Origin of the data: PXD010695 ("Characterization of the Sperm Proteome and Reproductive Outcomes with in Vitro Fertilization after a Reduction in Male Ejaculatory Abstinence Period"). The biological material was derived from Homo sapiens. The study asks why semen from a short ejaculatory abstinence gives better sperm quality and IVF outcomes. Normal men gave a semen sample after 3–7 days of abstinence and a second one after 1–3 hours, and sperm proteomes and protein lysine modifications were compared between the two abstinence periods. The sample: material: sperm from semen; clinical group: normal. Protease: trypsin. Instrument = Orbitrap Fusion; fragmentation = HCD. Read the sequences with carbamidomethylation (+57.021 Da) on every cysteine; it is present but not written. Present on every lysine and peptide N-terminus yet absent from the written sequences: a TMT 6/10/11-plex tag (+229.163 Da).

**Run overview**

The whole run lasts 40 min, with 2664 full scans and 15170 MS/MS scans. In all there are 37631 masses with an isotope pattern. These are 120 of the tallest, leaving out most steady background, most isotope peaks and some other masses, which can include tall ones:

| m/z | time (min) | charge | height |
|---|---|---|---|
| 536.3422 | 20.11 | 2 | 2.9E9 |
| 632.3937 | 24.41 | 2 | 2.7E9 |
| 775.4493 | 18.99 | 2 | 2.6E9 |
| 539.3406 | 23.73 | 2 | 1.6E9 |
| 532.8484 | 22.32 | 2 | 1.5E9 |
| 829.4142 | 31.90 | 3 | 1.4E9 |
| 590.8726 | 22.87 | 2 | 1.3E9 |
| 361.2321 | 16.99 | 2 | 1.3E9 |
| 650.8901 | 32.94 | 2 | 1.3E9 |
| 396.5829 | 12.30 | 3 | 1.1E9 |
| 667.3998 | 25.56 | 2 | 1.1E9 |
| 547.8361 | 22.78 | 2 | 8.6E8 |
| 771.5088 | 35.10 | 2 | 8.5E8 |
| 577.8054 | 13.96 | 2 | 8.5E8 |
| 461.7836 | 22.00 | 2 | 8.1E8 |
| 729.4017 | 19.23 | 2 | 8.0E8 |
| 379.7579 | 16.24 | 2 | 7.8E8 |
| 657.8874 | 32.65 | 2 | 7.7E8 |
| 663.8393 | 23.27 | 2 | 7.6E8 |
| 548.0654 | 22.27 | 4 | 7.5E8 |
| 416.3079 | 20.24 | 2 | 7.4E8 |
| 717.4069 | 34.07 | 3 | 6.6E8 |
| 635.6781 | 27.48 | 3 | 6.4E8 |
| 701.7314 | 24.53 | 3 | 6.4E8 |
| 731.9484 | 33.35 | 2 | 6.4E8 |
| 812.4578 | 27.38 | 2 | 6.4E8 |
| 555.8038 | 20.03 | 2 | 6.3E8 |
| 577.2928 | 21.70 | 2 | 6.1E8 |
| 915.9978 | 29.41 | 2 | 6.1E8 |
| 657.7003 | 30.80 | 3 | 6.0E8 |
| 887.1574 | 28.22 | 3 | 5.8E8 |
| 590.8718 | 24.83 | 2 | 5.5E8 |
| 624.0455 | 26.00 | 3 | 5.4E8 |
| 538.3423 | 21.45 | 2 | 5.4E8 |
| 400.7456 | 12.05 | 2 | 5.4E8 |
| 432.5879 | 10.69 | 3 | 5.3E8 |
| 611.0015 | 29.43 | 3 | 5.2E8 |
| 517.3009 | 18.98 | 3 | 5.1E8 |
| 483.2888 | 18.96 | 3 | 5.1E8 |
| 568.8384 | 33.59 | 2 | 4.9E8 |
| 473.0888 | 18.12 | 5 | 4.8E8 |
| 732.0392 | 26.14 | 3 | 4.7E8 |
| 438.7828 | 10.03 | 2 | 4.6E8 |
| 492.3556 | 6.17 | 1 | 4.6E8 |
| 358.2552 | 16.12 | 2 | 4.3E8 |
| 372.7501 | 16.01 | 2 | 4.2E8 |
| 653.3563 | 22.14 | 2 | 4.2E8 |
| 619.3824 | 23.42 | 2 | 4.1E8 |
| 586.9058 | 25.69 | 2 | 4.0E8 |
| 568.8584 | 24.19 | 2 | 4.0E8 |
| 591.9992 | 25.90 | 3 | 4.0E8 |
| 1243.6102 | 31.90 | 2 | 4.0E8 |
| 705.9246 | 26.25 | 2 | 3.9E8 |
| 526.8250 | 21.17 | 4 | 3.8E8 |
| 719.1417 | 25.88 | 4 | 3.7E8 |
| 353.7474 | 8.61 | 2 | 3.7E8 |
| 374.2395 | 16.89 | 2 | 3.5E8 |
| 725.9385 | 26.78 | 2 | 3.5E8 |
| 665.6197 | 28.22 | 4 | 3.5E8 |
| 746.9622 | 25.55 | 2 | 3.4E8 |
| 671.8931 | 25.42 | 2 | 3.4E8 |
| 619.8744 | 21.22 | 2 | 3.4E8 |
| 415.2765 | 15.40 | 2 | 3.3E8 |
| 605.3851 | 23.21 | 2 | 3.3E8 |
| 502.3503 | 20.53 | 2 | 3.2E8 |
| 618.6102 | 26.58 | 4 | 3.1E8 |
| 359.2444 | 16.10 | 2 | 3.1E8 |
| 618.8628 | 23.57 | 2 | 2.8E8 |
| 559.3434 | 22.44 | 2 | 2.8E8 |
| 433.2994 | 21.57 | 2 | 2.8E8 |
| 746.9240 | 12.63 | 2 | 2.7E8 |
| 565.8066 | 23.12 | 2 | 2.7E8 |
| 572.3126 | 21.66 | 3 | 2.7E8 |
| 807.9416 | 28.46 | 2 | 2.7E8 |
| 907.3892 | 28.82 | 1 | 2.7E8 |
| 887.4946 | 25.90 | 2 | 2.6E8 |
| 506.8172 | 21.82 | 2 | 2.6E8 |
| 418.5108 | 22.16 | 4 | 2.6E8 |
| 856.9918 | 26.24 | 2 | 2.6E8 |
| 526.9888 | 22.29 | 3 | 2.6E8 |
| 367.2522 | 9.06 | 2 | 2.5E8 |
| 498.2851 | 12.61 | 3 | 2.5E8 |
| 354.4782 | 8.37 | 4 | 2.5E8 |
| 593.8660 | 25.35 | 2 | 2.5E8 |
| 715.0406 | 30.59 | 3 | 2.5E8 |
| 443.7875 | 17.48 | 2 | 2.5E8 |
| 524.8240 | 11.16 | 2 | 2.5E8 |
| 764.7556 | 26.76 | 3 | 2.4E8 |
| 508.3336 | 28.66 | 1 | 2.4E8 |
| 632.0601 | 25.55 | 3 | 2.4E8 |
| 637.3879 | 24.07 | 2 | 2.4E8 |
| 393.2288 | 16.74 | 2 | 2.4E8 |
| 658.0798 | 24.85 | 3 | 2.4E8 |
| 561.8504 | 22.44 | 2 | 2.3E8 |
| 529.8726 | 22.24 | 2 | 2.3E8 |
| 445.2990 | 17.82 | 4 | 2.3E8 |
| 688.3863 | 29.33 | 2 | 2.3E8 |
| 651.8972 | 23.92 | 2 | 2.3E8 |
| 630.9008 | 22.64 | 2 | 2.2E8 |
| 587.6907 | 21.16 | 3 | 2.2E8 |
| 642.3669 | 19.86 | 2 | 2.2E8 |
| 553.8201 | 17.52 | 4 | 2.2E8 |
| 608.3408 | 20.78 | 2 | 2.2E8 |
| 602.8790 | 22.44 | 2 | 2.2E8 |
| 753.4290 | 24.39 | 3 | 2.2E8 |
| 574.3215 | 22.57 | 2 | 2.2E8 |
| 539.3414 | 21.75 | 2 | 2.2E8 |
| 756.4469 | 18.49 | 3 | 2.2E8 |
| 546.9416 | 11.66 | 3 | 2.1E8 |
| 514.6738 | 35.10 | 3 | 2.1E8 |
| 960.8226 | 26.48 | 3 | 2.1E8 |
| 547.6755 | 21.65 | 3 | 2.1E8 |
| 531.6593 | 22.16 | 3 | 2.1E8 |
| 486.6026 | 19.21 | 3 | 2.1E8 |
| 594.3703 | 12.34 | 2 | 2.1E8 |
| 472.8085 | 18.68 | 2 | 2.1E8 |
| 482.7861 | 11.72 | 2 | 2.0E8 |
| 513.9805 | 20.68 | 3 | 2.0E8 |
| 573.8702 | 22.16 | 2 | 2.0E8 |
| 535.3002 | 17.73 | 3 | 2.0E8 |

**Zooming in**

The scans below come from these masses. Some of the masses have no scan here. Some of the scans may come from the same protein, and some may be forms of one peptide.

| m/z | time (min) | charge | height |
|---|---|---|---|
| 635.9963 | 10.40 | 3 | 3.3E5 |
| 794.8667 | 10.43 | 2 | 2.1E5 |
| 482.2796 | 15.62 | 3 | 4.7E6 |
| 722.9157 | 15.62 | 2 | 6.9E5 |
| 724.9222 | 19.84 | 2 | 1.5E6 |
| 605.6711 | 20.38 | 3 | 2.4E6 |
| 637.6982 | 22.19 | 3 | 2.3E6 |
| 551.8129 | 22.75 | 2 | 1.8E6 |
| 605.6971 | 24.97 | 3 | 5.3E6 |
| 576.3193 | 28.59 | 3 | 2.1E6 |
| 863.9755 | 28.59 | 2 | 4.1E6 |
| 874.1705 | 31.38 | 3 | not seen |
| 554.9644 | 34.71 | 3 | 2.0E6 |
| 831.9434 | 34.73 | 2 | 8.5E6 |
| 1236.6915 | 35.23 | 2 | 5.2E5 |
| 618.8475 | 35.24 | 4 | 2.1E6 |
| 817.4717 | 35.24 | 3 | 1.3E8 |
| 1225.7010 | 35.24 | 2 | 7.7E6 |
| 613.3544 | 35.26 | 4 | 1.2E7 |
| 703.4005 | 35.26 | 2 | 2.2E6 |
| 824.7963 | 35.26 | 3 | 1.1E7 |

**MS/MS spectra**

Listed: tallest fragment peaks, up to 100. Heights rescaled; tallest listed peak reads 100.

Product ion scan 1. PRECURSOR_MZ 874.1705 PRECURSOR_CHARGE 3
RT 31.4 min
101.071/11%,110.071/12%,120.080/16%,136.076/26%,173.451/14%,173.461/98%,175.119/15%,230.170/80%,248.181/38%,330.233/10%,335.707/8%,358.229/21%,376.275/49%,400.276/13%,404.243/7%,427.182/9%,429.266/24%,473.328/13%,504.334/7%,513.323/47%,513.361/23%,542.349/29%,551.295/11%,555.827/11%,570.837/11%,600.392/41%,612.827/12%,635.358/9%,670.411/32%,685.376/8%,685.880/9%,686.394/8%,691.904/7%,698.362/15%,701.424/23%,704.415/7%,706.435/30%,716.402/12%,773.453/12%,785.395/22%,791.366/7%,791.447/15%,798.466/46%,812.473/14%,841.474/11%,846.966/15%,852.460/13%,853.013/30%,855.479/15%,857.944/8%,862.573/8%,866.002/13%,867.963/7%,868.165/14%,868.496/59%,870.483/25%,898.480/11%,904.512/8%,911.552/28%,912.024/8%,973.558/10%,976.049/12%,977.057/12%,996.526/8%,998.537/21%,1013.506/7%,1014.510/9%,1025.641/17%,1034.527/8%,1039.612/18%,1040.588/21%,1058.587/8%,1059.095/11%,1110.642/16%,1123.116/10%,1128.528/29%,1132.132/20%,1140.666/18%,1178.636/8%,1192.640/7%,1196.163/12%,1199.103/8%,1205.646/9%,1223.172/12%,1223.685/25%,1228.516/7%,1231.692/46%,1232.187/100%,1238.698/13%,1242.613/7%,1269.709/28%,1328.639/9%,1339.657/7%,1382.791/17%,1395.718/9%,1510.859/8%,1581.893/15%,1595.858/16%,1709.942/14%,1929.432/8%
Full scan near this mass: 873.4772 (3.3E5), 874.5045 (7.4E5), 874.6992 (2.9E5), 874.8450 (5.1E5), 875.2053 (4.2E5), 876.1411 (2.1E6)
Candidate: QALQQLQAQLEDYKEK - 99%
Explained peaks: 101.071 [Q immonium]; 136.076 [Y immonium]; 230.170 [whole tag]; 330.233 [a1]; 358.229 [b1]; 376.275 [y1]; 429.266 [b2]; 513.323 [y4++]; 542.349 [b3]; 570.837 [y5++]; 635.358 [y6++]; 670.411 [b4]; 691.904 [y7++]; 791.447 [y9++]; 798.466 [b5]; 846.966 [y10-NH3++]; 855.479 [y10++]; 862.573 [y3]; 868.165 [parent-H2O+++]; 868.496 [parent-NH3+++]; 911.552 [b6]; 912.024 [y11++]; 976.049 [y12++]; 1025.641 [y4]; 1039.612 [b7]; 1058.587 [b14++]; 1059.095 [b14++ M+1]; 1110.642 [b8]; 1123.116 [b15++]; 1132.132 [y15++]; 1140.666 [y5]; 1238.698 [b9]; 1269.709 [y6]; 1382.791 [y7]; 1510.859 [y8]; 1581.893 [y9]; 1595.858 [b12]; 1709.942 [y10]

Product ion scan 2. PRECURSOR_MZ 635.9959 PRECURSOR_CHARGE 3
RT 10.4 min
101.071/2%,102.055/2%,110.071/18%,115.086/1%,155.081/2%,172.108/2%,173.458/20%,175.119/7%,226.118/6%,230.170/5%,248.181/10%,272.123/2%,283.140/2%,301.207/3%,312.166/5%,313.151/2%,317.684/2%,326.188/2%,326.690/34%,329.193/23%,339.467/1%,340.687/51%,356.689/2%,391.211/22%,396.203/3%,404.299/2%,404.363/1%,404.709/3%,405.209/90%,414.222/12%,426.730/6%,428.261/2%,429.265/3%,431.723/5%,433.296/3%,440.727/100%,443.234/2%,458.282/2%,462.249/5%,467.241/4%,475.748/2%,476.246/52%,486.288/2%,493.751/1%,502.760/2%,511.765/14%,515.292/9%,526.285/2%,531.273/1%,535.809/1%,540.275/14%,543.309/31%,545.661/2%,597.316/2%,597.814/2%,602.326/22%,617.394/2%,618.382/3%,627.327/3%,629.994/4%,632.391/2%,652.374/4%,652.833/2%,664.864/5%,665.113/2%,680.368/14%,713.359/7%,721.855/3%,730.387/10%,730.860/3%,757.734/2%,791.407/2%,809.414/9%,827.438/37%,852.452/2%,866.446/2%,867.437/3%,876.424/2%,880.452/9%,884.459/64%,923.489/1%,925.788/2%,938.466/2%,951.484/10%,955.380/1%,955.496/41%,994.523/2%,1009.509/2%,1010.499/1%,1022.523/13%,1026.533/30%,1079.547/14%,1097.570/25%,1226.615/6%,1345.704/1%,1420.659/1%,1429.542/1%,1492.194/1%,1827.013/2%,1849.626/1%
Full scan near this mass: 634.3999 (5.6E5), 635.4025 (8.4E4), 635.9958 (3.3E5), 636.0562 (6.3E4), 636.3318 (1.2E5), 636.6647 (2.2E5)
Candidate: AQGGHEAAAGPQSSVPGR - 99%
Explained peaks: 101.071 [Q immonium]; 102.055 [E immonium]; 110.071 [H immonium]; 155.081 [internal-GP]; 175.119 [y1]; 226.118 [internal-PQ]; 230.170 [whole tag]; 272.123 [internal-EAA]; 283.140 [internal-GPQ]; 301.207 [b1]; 312.166 [y3-NH3]; 313.151 [internal-PQS]; 329.193 [y3]; 340.687 [b5++]; 356.689 [y7-H2O++]; 396.203 [b6-H2O++]; 405.209 [b6++]; 414.222 [y8++]; 428.261 [y4]; 429.265 [b2]; 431.723 [b7-H2O++]; 440.727 [b7++]; 467.241 [b8-H2O++]; 476.246 [b8++]; 486.288 [b3]; 502.760 [b9-H2O++]; 511.765 [b9++]; 515.292 [y5]; 526.285 [b4-NH3]; 531.273 [b10-H2O++]; 540.275 [b10++]; 543.309 [b4]; 602.326 [y6]; 629.994 [parent-H2O+++]; 652.374 [a5]; 652.833 [b12++]; 680.368 [b5]; 713.359 [y7-NH3]; 730.387 [y7]; 730.860 [b14-H2O++]; 791.407 [b6-H2O]; 809.414 [b6]; 827.438 [y8]; 852.452 [a7]; 867.437 [y9-NH3]; 880.452 [b7]; 884.459 [y9]; 923.489 [a8]; 938.466 [y10-NH3]; 951.484 [b8]; 955.496 [y10]; 994.523 [a9]; 1009.509 [y11-NH3]; 1022.523 [b9]; 1026.533 [y11]; 1079.547 [b10]; 1097.570 [y12]; 1226.615 [y13]

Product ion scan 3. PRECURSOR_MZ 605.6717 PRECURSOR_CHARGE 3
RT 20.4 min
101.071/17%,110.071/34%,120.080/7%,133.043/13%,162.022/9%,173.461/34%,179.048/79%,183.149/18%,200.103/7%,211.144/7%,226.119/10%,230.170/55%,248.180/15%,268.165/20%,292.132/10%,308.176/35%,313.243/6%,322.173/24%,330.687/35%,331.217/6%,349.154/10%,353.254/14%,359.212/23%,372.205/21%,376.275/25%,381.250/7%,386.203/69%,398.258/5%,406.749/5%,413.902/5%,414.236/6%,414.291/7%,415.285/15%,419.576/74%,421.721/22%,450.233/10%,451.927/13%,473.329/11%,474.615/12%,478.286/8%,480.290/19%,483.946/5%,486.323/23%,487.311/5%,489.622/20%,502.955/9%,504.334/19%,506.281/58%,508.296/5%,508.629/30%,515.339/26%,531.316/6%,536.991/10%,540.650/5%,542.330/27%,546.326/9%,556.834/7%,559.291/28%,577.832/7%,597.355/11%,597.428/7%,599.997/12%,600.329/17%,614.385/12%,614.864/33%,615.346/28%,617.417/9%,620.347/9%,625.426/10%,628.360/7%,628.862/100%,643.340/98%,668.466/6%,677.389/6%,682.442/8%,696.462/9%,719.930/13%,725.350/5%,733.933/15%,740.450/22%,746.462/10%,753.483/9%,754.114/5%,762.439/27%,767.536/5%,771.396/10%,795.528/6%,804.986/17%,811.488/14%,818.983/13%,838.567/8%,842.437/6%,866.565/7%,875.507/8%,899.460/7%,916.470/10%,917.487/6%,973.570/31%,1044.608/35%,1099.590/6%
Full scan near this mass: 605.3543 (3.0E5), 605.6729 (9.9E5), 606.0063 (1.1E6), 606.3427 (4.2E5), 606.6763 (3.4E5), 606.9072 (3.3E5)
Candidate: EFHQAGKPIGLC - 99%
Explained peaks: 101.071 [Q immonium]; 110.071 [H immonium]; 120.080 [F immonium]; 133.043 [C(cam) immonium]; 179.048 [y1]; 183.149 [internal-PI-CO]; 200.103 [internal-QA]; 211.144 [internal-PI]; 230.170 [whole tag]; 268.165 [internal-PIG]; 292.132 [y2]; 322.173 [b3++]; 331.217 [a1]; 349.154 [y3]; 359.212 [b1]; 381.250 [internal-PIGL]; 386.203 [b4++]; 415.285 [internal-GK]; 421.721 [b5++]; 450.233 [b6++]; 478.286 [a2]; 486.323 [internal-AGK]; 506.281 [b2]; 559.291 [y5]; 599.997 [parent-NH3+++]; 600.329 [parent-NH3+++ M+1]; 614.385 [internal-QAGK]; 615.346 [a3]; 620.347 [b7-NH3++]; 625.426 [internal-GKPI]; 628.862 [b7++]; 643.340 [b3]; 677.389 [b8++]; 733.933 [b9++]; 762.439 [b10++]; 771.396 [b4]; 818.983 [b11++]; 842.437 [b5]; 899.460 [b6]; 973.570 [y7]; 1044.608 [y8]

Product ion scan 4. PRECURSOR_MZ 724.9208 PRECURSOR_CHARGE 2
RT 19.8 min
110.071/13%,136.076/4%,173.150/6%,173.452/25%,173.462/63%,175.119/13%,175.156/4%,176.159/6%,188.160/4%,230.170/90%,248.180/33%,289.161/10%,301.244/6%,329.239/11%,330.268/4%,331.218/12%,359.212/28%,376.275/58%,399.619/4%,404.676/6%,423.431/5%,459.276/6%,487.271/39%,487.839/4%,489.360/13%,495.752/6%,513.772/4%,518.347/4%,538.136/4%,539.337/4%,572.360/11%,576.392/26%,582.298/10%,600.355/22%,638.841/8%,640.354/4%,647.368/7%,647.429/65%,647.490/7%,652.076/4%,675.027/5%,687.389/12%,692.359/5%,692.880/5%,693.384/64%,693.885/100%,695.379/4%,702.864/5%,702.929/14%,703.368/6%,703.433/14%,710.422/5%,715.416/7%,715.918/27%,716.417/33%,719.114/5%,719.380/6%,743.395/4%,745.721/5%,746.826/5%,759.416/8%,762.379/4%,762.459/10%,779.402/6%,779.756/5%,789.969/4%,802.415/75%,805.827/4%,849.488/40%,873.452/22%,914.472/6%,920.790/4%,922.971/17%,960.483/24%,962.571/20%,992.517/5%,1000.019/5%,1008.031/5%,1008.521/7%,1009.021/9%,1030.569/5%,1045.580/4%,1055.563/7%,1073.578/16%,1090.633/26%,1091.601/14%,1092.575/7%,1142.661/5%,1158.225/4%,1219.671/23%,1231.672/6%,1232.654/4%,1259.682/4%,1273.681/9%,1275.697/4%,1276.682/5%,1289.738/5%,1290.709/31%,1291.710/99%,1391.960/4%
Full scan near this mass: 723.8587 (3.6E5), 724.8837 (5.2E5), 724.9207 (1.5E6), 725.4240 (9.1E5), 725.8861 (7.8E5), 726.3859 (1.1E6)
Candidate: EQLSDASLK - 99%
Explained peaks: 230.170 [whole tag]; 331.218 [a1]; 359.212 [b1]; 376.275 [y1]; 459.276 [a2]; 487.271 [b2]; 489.360 [y2]; 572.360 [a3]; 576.392 [y3]; 600.355 [b3]; 647.429 [y4]; 687.389 [b4]; 715.918 [parent-H2O++]; 716.417 [parent-H2O++ M+1]; 762.459 [y5]; 802.415 [b5]; 849.488 [y6]; 873.452 [b6]; 960.483 [b7]; 962.571 [y7]; 1055.563 [b8-H2O]; 1073.578 [b8]; 1090.633 [y8]

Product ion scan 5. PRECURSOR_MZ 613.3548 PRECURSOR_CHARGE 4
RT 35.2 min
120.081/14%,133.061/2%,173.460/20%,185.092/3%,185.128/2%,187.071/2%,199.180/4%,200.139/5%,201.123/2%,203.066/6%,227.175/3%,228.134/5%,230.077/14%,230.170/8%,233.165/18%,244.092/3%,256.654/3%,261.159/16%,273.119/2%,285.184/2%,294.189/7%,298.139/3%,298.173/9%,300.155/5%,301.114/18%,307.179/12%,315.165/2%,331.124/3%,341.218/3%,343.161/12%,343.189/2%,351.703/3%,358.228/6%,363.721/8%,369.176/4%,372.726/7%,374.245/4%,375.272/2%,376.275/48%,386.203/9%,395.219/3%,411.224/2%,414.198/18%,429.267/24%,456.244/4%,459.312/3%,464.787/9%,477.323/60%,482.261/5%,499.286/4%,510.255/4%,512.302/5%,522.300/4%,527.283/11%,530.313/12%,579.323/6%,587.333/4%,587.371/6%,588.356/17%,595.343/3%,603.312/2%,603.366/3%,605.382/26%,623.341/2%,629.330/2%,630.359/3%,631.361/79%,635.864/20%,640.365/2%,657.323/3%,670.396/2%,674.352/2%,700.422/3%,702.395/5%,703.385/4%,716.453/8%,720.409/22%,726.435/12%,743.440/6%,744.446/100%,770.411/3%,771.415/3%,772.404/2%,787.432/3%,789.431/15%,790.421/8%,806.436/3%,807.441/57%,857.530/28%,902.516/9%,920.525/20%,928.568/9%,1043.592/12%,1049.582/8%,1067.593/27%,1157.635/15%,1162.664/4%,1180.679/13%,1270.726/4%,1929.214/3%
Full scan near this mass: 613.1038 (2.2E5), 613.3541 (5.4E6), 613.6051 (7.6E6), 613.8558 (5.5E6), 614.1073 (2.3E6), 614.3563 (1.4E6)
Candidate: QATTIIADNIIFLSDQTK - 99%
Explained peaks: 120.081 [F immonium]; 185.128 [internal-IA]; 187.071 [internal-AD]; 199.180 [internal-II-CO]; 200.139 [internal-NI-CO]; 201.123 [internal-LS]; 203.066 [internal-SD]; 227.175 [internal-II]; 228.134 [internal-NI]; 230.077 [internal-DN]; 230.170 [whole tag]; 233.165 [internal-IF-CO]; 244.092 [internal-DQ]; 261.159 [internal-IF]; 294.189 [y3-H2O++]; 300.155 [internal-IAD]; 301.114 [internal-ADN]; 331.124 [internal-SDQ]; 341.218 [internal-NII]; 343.161 [internal-DNI]; 351.703 [y4-H2O++]; 358.228 [b1]; 374.245 [internal-IIF]; 376.275 [y1]; 395.219 [y5-H2O++]; 414.198 [internal-IADN]; 429.267 [b2]; 456.244 [internal-DNII]; 459.312 [y2-H2O]; 477.323 [y2]; 512.302 [b3-H2O]; 530.313 [b3]; 587.371 [y3-H2O]; 588.356 [y3-NH3]; 603.366 [a4]; 605.382 [y3]; 631.361 [b4]; 702.395 [y4-H2O]; 703.385 [y4-NH3]; 716.453 [a5]; 720.409 [y4]; 726.435 [b5-H2O]; 744.446 [b5]; 789.431 [y5-H2O]; 790.421 [y5-NH3]; 807.441 [y5]; 857.530 [b6]; 902.516 [y6-H2O]; 920.525 [y6]; 928.568 [b7]; 1043.592 [b8]; 1049.582 [y7-H2O]; 1067.593 [y7]; 1157.635 [b9]; 1162.664 [y8-H2O]; 1180.679 [y8]; 1270.726 [b10]

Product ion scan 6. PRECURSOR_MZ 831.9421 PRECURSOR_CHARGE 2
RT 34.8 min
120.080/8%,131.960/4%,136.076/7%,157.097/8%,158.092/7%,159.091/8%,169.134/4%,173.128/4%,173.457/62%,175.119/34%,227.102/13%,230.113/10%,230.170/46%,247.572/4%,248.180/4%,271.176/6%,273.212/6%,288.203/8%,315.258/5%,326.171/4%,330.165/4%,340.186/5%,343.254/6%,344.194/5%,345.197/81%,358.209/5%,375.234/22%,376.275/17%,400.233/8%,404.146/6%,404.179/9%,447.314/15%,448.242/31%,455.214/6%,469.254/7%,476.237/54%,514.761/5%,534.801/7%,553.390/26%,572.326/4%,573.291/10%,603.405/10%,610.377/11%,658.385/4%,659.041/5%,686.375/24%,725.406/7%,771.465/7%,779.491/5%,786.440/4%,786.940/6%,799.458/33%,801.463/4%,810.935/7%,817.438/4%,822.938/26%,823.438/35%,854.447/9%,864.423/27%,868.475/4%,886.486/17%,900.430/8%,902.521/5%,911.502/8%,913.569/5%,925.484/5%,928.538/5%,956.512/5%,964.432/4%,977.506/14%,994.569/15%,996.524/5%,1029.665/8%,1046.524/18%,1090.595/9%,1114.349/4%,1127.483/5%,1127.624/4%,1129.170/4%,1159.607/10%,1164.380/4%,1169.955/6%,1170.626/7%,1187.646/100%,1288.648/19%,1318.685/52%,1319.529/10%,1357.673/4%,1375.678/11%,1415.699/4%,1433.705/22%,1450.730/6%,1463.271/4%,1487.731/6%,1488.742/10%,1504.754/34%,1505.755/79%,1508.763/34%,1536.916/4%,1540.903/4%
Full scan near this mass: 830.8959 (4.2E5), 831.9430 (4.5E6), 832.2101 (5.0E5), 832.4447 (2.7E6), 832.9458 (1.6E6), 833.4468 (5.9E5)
Candidate: DMPLLSCLESLR - 99%
Explained peaks: 158.092 [y1-NH3]; 175.119 [y1]; 230.170 [whole tag]; 271.176 [y2-NH3]; 288.203 [y2]; 330.165 [internal-LES]; 345.197 [b1]; 358.209 [y3-NH3]; 375.234 [y3]; 448.242 [a2]; 476.237 [b2]; 573.291 [b3]; 686.375 [b4]; 771.465 [a5]; 799.458 [b5]; 822.938 [parent-H2O++]; 823.438 [parent-H2O++ M+1]; 864.423 [y7]; 868.475 [b6-H2O]; 886.486 [b6]; 977.506 [y8]; 1046.524 [b7]; 1090.595 [y9]; 1159.607 [b8]; 1170.626 [y10-NH3]; 1187.646 [y10]; 1288.648 [b9]; 1318.685 [y11]; 1357.673 [b10-H2O]; 1375.678 [b10]
Looks chimeric with: LPIPESQVITINPELPVEEAAEDYAK, 4+, precursor 831.71. Ions: 376.275 [y1]; 447.314 [y2]; 553.390 [b3]; 610.377 [y3]; 725.406 [y4]; 779.491 [b5]; 854.447 [y5]; 925.484 [y6]; 996.524 [y7]; 1450.730 [y11]

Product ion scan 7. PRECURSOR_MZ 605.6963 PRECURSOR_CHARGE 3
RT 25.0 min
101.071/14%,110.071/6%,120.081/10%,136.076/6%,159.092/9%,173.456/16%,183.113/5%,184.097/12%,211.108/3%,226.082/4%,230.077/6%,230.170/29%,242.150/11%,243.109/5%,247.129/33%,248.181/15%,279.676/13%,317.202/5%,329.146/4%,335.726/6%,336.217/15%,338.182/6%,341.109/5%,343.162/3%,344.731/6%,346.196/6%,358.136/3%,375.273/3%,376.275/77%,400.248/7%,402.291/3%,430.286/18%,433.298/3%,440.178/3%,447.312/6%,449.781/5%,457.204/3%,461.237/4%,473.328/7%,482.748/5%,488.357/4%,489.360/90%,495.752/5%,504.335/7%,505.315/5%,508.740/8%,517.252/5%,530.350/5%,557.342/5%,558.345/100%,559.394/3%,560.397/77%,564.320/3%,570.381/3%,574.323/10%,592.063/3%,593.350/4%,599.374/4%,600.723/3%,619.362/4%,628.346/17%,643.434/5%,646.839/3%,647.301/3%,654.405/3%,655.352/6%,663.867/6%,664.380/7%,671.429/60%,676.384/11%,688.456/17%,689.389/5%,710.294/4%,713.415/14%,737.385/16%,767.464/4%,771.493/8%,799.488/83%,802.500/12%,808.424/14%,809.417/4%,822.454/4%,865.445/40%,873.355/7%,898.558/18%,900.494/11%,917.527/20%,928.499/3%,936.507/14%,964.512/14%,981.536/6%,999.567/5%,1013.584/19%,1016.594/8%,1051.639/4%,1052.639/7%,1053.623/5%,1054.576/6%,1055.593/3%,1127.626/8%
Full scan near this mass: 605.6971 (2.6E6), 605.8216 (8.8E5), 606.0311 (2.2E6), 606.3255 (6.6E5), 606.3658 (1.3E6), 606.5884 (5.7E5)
Candidate: SLQLQVDNQALK - 99%
Explained peaks: 101.071 [Q immonium]; 230.077 [internal-DN]; 230.170 [whole tag]; 242.150 [internal-LQ]; 243.109 [internal-NQ]; 317.202 [b1]; 329.146 [internal-VDN]; 336.217 [y4-NH3++]; 343.162 [internal-QVD]; 344.731 [y4++]; 358.136 [internal-DNQ]; 376.275 [y1]; 402.291 [a2]; 430.286 [b2]; 457.204 [internal-QVDN]; 489.360 [y2]; 530.350 [a3]; 558.345 [b3]; 560.397 [y3]; 564.320 [y8-NH3++]; 643.434 [a4]; 654.405 [b4-NH3]; 671.429 [b4]; 688.456 [y4]; 771.493 [a5]; 799.488 [b5]; 802.500 [y5]; 898.558 [b6]; 900.494 [y6-NH3]; 917.527 [y6]; 999.567 [y7-NH3]; 1013.584 [b7]; 1016.594 [y7]; 1127.626 [b8]

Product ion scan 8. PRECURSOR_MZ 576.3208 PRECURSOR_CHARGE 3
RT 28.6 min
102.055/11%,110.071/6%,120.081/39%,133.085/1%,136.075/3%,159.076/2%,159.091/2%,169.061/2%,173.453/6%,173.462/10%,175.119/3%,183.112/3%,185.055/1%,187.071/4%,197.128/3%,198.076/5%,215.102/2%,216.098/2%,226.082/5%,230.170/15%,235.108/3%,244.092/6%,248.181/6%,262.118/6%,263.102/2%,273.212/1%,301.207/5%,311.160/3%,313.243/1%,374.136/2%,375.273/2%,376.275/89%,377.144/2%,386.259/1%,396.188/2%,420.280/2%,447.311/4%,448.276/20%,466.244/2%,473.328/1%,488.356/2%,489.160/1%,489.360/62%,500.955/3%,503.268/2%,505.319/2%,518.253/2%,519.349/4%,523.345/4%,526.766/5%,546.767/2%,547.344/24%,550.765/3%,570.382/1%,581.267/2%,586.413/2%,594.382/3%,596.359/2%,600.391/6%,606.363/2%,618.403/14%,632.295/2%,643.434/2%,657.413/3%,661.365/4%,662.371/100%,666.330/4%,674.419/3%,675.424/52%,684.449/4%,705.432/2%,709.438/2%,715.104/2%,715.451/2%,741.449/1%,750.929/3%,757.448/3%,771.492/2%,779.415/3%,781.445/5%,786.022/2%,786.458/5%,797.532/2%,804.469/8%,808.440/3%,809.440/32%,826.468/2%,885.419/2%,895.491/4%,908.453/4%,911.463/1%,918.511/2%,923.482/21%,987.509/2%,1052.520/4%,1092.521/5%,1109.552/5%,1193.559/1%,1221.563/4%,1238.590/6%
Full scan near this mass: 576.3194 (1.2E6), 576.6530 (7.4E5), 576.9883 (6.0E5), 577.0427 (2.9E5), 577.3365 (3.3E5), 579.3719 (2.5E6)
Candidate: AFVDFNEGEIK - 99%
Explained peaks: 102.055 [E immonium]; 120.081 [F immonium]; 159.076 [internal-EG-CO]; 169.061 [internal-EG-H2O]; 187.071 [internal-EG]; 215.102 [internal-VD]; 216.098 [internal-NE-CO]; 226.082 [internal-NE-H2O]; 230.170 [whole tag]; 235.108 [internal-DF-CO]; 244.092 [internal-NE]; 262.118 [internal-FN]; 263.102 [internal-DF]; 273.212 [a1]; 301.207 [b1]; 376.275 [y1]; 377.144 [internal-DFN]; 420.280 [a2]; 448.276 [b2]; 489.360 [y2]; 519.349 [a3]; 547.344 [b3]; 600.391 [y3-H2O]; 618.403 [y3]; 657.413 [y4-H2O]; 662.371 [b4]; 675.424 [y4]; 781.445 [a5]; 786.458 [y5-H2O]; 804.469 [y5]; 809.440 [b5]; 895.491 [a6]; 918.511 [y6]; 923.482 [b6]; 1052.520 [b7]; 1092.521 [b8-NH3]; 1109.552 [b8]; 1221.563 [b9-NH3]; 1238.590 [b9]

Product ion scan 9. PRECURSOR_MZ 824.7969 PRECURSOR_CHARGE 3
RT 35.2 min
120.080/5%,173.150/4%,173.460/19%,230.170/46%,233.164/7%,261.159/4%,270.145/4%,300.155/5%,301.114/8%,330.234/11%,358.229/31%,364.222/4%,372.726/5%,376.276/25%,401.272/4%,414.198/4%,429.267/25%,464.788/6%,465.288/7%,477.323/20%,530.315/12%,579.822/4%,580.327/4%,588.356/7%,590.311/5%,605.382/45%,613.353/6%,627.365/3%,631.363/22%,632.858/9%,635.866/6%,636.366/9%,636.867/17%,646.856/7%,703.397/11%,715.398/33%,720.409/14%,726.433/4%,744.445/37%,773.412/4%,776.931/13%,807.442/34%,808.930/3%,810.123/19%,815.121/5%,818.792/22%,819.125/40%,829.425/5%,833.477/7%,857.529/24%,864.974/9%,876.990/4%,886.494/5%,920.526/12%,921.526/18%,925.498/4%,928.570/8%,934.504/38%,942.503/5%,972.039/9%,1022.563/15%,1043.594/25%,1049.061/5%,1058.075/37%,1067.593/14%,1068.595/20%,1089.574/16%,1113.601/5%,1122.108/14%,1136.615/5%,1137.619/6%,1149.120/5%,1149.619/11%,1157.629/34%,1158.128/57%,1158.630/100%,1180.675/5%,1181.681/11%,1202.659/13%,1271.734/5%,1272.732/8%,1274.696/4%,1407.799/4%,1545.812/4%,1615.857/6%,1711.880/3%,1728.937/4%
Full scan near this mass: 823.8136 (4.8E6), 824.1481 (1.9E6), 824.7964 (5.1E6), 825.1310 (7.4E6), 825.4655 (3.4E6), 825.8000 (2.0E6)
Candidate: no peptide assigned

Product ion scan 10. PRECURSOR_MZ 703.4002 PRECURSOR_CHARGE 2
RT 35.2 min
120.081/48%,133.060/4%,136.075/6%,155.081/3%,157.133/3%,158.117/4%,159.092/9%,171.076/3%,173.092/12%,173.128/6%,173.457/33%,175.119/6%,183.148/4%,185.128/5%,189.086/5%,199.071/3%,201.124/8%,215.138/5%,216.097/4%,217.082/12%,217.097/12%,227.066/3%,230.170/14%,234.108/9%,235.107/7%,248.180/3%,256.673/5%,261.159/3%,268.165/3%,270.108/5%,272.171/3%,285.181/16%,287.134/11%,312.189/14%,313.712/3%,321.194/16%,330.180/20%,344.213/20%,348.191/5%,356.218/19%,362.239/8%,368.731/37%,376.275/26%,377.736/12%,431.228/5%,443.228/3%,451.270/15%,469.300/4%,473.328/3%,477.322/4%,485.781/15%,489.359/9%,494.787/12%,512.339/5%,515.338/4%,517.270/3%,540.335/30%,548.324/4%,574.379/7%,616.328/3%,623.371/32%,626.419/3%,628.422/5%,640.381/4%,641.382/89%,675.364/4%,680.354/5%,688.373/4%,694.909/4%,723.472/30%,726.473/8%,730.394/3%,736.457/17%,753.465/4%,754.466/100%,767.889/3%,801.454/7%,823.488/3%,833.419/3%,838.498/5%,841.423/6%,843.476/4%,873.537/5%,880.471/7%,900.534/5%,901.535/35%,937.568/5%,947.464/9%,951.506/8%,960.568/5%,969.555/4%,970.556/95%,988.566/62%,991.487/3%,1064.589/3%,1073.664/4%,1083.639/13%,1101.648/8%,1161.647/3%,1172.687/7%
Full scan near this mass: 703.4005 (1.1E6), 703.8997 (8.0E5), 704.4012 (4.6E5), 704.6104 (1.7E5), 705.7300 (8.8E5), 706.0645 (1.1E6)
Candidate: NPVTIFSLATN - 99%
Explained peaks: 120.081 [F immonium]; 133.060 [y1]; 155.081 [internal-AT-H2O]; 157.133 [internal-LA-CO]; 173.092 [internal-AT]; 173.128 [internal-VT-CO]; 185.128 [internal-LA]; 201.124 [internal-VT]; 215.138 [internal-TI]; 216.097 [y2-H2O]; 217.082 [y2-NH3]; 217.097 [internal-FS-H2O]; 230.170 [whole tag]; 234.108 [y2]; 235.107 [internal-FS]; 261.159 [internal-IF]; 287.134 [y3-H2O]; 330.180 [internal-IFS-H2O]; 344.213 [b1]; 348.191 [internal-IFS]; 512.339 [a3]; 540.335 [b3]; 623.371 [b4-H2O]; 641.382 [b4]; 726.473 [a5]; 736.457 [b5-H2O]; 754.466 [b5]; 873.537 [a6]; 901.535 [b6]; 960.568 [a7]; 970.556 [b7-H2O]; 988.566 [b7]; 1083.639 [b8-H2O]; 1101.648 [b8]; 1172.687 [b9]

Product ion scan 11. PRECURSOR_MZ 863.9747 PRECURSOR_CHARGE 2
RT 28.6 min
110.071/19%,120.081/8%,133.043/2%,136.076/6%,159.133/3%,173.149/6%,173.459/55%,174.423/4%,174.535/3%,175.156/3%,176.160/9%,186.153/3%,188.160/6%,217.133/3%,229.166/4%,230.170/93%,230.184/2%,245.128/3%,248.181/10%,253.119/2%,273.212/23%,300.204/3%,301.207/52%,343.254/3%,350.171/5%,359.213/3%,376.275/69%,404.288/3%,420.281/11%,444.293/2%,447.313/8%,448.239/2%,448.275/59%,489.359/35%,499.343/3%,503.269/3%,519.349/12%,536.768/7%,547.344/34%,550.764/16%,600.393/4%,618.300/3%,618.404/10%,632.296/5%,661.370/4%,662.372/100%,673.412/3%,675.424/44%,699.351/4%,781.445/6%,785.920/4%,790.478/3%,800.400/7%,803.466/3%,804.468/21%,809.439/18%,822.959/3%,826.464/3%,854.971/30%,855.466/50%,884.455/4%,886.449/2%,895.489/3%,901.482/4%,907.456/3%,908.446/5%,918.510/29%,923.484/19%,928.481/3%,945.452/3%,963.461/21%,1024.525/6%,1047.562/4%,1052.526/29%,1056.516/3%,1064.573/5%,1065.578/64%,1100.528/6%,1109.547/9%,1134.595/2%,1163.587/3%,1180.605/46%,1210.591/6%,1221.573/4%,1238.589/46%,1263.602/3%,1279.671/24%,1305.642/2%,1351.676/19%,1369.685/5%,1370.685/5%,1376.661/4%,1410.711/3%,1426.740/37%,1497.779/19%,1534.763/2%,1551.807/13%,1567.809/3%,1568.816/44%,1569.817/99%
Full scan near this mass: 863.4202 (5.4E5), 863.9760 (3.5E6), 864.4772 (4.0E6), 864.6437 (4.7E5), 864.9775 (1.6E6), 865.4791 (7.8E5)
The same neutral mass as scan 8, in a different charge state and at about the same time. Shared peaks include that scan's b8, b9, y1, y2, y3, y4, y5 and y6.
Candidate: AFVDFNEGEIK - 99%
Explained peaks: 120.081 [F immonium]; 230.170 [whole tag]; 273.212 [a1]; 301.207 [b1]; 376.275 [y1]; 420.281 [a2]; 448.275 [b2]; 489.359 [y2]; 519.349 [a3]; 547.344 [b3]; 600.393 [y3-H2O]; 618.404 [y3]; 662.372 [b4]; 675.424 [y4]; 781.445 [a5]; 804.468 [y5]; 809.439 [b5]; 854.971 [parent-H2O++]; 855.466 [parent-NH3++]; 895.489 [a6]; 901.482 [y6-NH3]; 918.510 [y6]; 923.484 [b6]; 1024.525 [a7]; 1047.562 [y7-H2O]; 1052.526 [b7]; 1065.578 [y7]; 1109.547 [b8]; 1163.587 [y8-NH3]; 1180.605 [y8]; 1210.591 [a9]; 1221.573 [b9-NH3]; 1238.589 [b9]; 1279.671 [y9]; 1351.676 [b10]; 1426.740 [y10]

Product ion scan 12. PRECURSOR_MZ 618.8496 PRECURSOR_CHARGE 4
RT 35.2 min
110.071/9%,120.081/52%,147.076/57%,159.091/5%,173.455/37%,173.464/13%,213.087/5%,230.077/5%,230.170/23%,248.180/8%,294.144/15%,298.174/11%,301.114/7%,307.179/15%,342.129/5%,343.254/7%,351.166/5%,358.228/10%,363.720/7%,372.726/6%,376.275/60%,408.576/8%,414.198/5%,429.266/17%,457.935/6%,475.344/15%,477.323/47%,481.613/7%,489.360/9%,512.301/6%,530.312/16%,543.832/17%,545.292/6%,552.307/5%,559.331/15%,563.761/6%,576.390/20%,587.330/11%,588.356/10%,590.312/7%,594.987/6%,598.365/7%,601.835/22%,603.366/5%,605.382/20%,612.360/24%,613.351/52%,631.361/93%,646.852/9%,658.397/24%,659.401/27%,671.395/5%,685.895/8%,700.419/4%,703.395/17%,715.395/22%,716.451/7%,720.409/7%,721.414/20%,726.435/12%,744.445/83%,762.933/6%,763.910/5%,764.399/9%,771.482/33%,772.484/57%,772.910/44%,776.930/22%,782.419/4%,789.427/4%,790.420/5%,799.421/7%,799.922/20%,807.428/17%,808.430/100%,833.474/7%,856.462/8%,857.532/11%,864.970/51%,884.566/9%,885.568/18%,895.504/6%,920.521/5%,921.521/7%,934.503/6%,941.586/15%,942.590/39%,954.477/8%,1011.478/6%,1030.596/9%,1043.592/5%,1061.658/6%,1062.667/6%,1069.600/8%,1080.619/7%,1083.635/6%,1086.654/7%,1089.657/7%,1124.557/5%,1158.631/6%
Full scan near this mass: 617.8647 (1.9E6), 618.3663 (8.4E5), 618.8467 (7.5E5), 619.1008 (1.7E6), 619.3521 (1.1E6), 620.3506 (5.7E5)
Candidate: unknown

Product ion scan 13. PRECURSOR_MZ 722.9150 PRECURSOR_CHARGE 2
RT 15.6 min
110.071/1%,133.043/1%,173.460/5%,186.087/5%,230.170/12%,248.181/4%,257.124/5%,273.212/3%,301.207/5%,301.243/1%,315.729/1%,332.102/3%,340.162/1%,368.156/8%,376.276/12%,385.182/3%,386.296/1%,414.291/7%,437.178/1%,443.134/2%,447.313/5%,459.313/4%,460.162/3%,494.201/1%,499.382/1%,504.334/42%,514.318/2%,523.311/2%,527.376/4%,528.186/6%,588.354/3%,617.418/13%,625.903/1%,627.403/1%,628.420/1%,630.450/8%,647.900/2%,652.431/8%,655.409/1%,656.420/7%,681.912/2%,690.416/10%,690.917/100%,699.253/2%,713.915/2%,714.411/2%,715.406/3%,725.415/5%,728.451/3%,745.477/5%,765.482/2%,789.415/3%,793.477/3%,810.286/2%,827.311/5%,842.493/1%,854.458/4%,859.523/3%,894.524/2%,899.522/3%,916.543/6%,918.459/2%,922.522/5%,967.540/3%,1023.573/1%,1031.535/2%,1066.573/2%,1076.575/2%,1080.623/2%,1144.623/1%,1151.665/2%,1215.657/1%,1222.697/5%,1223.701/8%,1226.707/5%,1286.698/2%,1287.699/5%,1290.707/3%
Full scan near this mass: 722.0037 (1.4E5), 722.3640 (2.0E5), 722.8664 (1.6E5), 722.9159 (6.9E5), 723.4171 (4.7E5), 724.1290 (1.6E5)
Candidate: ALIEHEM(ox)K - 99%
Explained peaks: 110.071 [H immonium]; 230.170 [whole tag]; 273.212 [a1]; 301.207 [b1]; 376.276 [y1]; 386.296 [a2]; 414.291 [b2]; 459.313 [y2-CH4SO]; 499.382 [a3]; 523.311 [y2]; 527.376 [b3]; 588.354 [y3-CH4SO]; 628.420 [a4]; 656.420 [b4]; 690.917 [parent-CH4SO++]; 713.915 [parent-H2O++]; 714.411 [parent-H2O++ M+1]; 725.415 [y4-CH4SO]; 765.482 [a5]; 789.415 [y4]; 793.477 [b5]; 854.458 [y5-CH4SO]; 894.524 [a6]; 918.459 [y5]; 922.522 [b6]; 967.540 [y6-CH4SO]; 1031.535 [y6]; 1080.623 [y7-CH4SO]; 1144.623 [y7]

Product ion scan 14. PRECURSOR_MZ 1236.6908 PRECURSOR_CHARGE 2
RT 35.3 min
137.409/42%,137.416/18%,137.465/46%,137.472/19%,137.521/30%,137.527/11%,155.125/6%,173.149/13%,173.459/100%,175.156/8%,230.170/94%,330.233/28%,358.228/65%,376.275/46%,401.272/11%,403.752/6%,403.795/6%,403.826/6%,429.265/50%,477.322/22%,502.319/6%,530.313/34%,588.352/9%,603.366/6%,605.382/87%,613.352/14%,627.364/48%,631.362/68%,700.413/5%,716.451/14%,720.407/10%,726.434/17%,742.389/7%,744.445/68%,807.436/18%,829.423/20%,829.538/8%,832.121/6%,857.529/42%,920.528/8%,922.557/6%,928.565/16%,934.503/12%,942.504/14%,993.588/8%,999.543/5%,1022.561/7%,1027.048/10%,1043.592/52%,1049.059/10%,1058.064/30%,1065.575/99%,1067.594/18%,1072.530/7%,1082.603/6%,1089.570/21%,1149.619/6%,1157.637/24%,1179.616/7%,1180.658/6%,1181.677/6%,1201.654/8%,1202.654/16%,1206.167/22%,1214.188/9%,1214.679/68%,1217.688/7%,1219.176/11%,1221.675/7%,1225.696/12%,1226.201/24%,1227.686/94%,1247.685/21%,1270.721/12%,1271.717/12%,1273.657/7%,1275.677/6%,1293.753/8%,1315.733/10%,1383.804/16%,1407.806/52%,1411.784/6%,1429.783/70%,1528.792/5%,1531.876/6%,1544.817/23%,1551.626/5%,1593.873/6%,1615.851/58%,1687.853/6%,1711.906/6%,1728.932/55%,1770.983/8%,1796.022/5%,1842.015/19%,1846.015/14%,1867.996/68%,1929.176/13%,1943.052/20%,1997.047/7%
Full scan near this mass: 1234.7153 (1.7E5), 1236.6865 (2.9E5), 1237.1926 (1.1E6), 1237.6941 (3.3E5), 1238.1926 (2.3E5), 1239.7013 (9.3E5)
Relative to scan 5, the neutral mass is about 21.98 Da heavier. Recurring here: that scan's b6, b7, b8, b9, b10, y1, y2 and y3. Moved by the same mass: scan 5's y4 to 742.389, y5 to 829.423, y6 to 942.504, y7 to 1089.570, y8 to 1202.654.
Candidate: QATTIIADNIIFLSDQTK with a sodium ion in place of a proton (+21.982 Da) (unlocalised) - 90%
Explained peaks: 230.170 [whole tag]; 330.233 [a1]; 358.228 [b1]; 376.275 [y1]; 401.272 [a2]; 429.265 [b2]; 477.322 [y2]; 502.319 [a3]; 530.313 [b3]; 588.352 [y3-NH3]; 603.366 [a4]; 605.382 [y3]; 613.352 [b4-H2O]; 631.362 [b4]; 716.451 [a5]; 726.434 [b5-H2O]; 742.389 [y4]; 744.445 [b5]; 829.423 [y5]; 829.538 [a6]; 857.529 [b6]; 928.565 [b7]; 942.504 [y6]; 1022.561 [y16++]; 1043.592 [b8]; 1089.570 [y7]; 1157.637 [b9]; 1202.654 [y8]; 1227.686 [parent-H2O++]; 1270.721 [b10]; 1271.717 [b10 M+1]; 1315.733 [y9]; 1383.804 [b11]; 1411.784 [y10-H2O]; 1429.783 [y10]; 1544.817 [y11]; 1615.851 [y12]; 1711.906 [y13-NH3]; 1728.932 [y13]; 1842.015 [y14]; 1867.996 [b15]; 1943.052 [y15]

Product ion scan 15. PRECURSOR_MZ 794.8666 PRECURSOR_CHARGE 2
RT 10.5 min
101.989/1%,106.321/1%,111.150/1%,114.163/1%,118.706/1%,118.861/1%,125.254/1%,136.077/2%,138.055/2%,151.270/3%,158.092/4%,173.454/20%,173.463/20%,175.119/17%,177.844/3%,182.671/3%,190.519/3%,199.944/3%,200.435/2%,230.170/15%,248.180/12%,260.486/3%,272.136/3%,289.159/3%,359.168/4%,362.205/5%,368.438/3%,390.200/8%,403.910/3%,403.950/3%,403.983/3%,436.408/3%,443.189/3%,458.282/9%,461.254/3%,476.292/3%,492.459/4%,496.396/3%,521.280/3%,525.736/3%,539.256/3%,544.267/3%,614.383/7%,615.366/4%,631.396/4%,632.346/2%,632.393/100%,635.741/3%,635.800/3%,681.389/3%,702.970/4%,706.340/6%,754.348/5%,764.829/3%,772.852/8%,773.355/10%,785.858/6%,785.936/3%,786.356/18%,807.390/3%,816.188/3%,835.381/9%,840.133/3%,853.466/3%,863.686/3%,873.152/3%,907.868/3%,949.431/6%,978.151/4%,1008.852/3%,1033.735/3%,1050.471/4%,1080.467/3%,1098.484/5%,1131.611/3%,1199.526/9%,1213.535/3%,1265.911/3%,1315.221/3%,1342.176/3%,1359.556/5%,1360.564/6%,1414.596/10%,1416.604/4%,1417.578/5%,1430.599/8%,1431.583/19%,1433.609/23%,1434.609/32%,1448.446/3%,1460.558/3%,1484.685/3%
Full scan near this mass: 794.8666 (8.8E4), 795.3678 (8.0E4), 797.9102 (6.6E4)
Candidate: CTTNENTYSNR - 99%
Explained peaks: 136.077 [Y immonium]; 158.092 [y1-NH3]; 175.119 [y1]; 230.170 [whole tag]; 272.136 [y2-NH3]; 289.159 [y2]; 359.168 [y3-NH3]; 362.205 [a1]; 390.200 [b1]; 539.256 [y4]; 706.340 [b4]; 754.348 [y6]; 785.858 [parent-H2O++]; 786.356 [parent-NH3++]; 807.390 [a5]; 835.381 [b5]; 949.431 [b6]; 1050.471 [b7]; 1080.467 [y9-H2O]; 1098.484 [y9]; 1199.526 [y10]; 1213.535 [b8]

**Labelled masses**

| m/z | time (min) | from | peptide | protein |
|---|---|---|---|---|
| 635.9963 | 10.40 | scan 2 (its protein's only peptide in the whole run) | AQGGHEAAAGPQSSVPGR | C1orf202 (rests on one peptide) |
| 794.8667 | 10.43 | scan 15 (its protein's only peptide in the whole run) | CTTNENTYSNR | CFAP68 (rests on one peptide) |
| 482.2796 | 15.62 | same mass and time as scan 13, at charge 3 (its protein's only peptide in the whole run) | ALIEHEM(ox)K | LYPLA2 (rests on one peptide) |
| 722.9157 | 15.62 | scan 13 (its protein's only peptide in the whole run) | ALIEHEM(ox)K | LYPLA2 (rests on one peptide) |
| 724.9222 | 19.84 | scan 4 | EQLSDASLK | CCDC27 |
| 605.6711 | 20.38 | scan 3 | EFHQAGKPIGLC | GATD3 |
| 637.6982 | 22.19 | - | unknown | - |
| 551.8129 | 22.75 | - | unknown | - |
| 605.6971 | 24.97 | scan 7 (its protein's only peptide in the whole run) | SLQLQVDNQALK | CFAP157 (rests on one peptide) |
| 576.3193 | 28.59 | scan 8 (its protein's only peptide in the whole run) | AFVDFNEGEIK | OCRL (rests on one peptide) |
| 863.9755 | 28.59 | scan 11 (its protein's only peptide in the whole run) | AFVDFNEGEIK | OCRL (rests on one peptide) |
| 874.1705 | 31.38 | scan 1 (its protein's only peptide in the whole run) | QALQQLQAQLEDYKEK | CGN (rests on one peptide) |
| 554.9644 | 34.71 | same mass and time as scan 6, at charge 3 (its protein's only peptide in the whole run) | DMPLLSCLESLR | DIAPH1 (rests on one peptide) |
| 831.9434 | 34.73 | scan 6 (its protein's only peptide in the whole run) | DMPLLSCLESLR | DIAPH1 (rests on one peptide) |
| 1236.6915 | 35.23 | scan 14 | QATTIIADNIIFLSDQTK plus a sodium ion in place of a proton (+21.982 Da), site not determined | SSBP1 |
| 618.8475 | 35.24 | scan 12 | unknown | - |
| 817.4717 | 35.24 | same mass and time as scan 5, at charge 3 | QATTIIADNIIFLSDQTK | SSBP1 |
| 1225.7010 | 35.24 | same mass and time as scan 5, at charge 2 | QATTIIADNIIFLSDQTK | SSBP1 |
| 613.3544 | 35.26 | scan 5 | QATTIIADNIIFLSDQTK | SSBP1 |
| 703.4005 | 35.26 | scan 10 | NPVTIFSLATN | SSBP1 |
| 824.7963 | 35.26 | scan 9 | unknown | - |

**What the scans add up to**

- Scans 5, 10 and 14: 2 peptides of Single-stranded DNA-binding protein, mitochondrial (SSBP1, Q04837). These scans cover residues 52-62 and 128-145 of its 148 residues.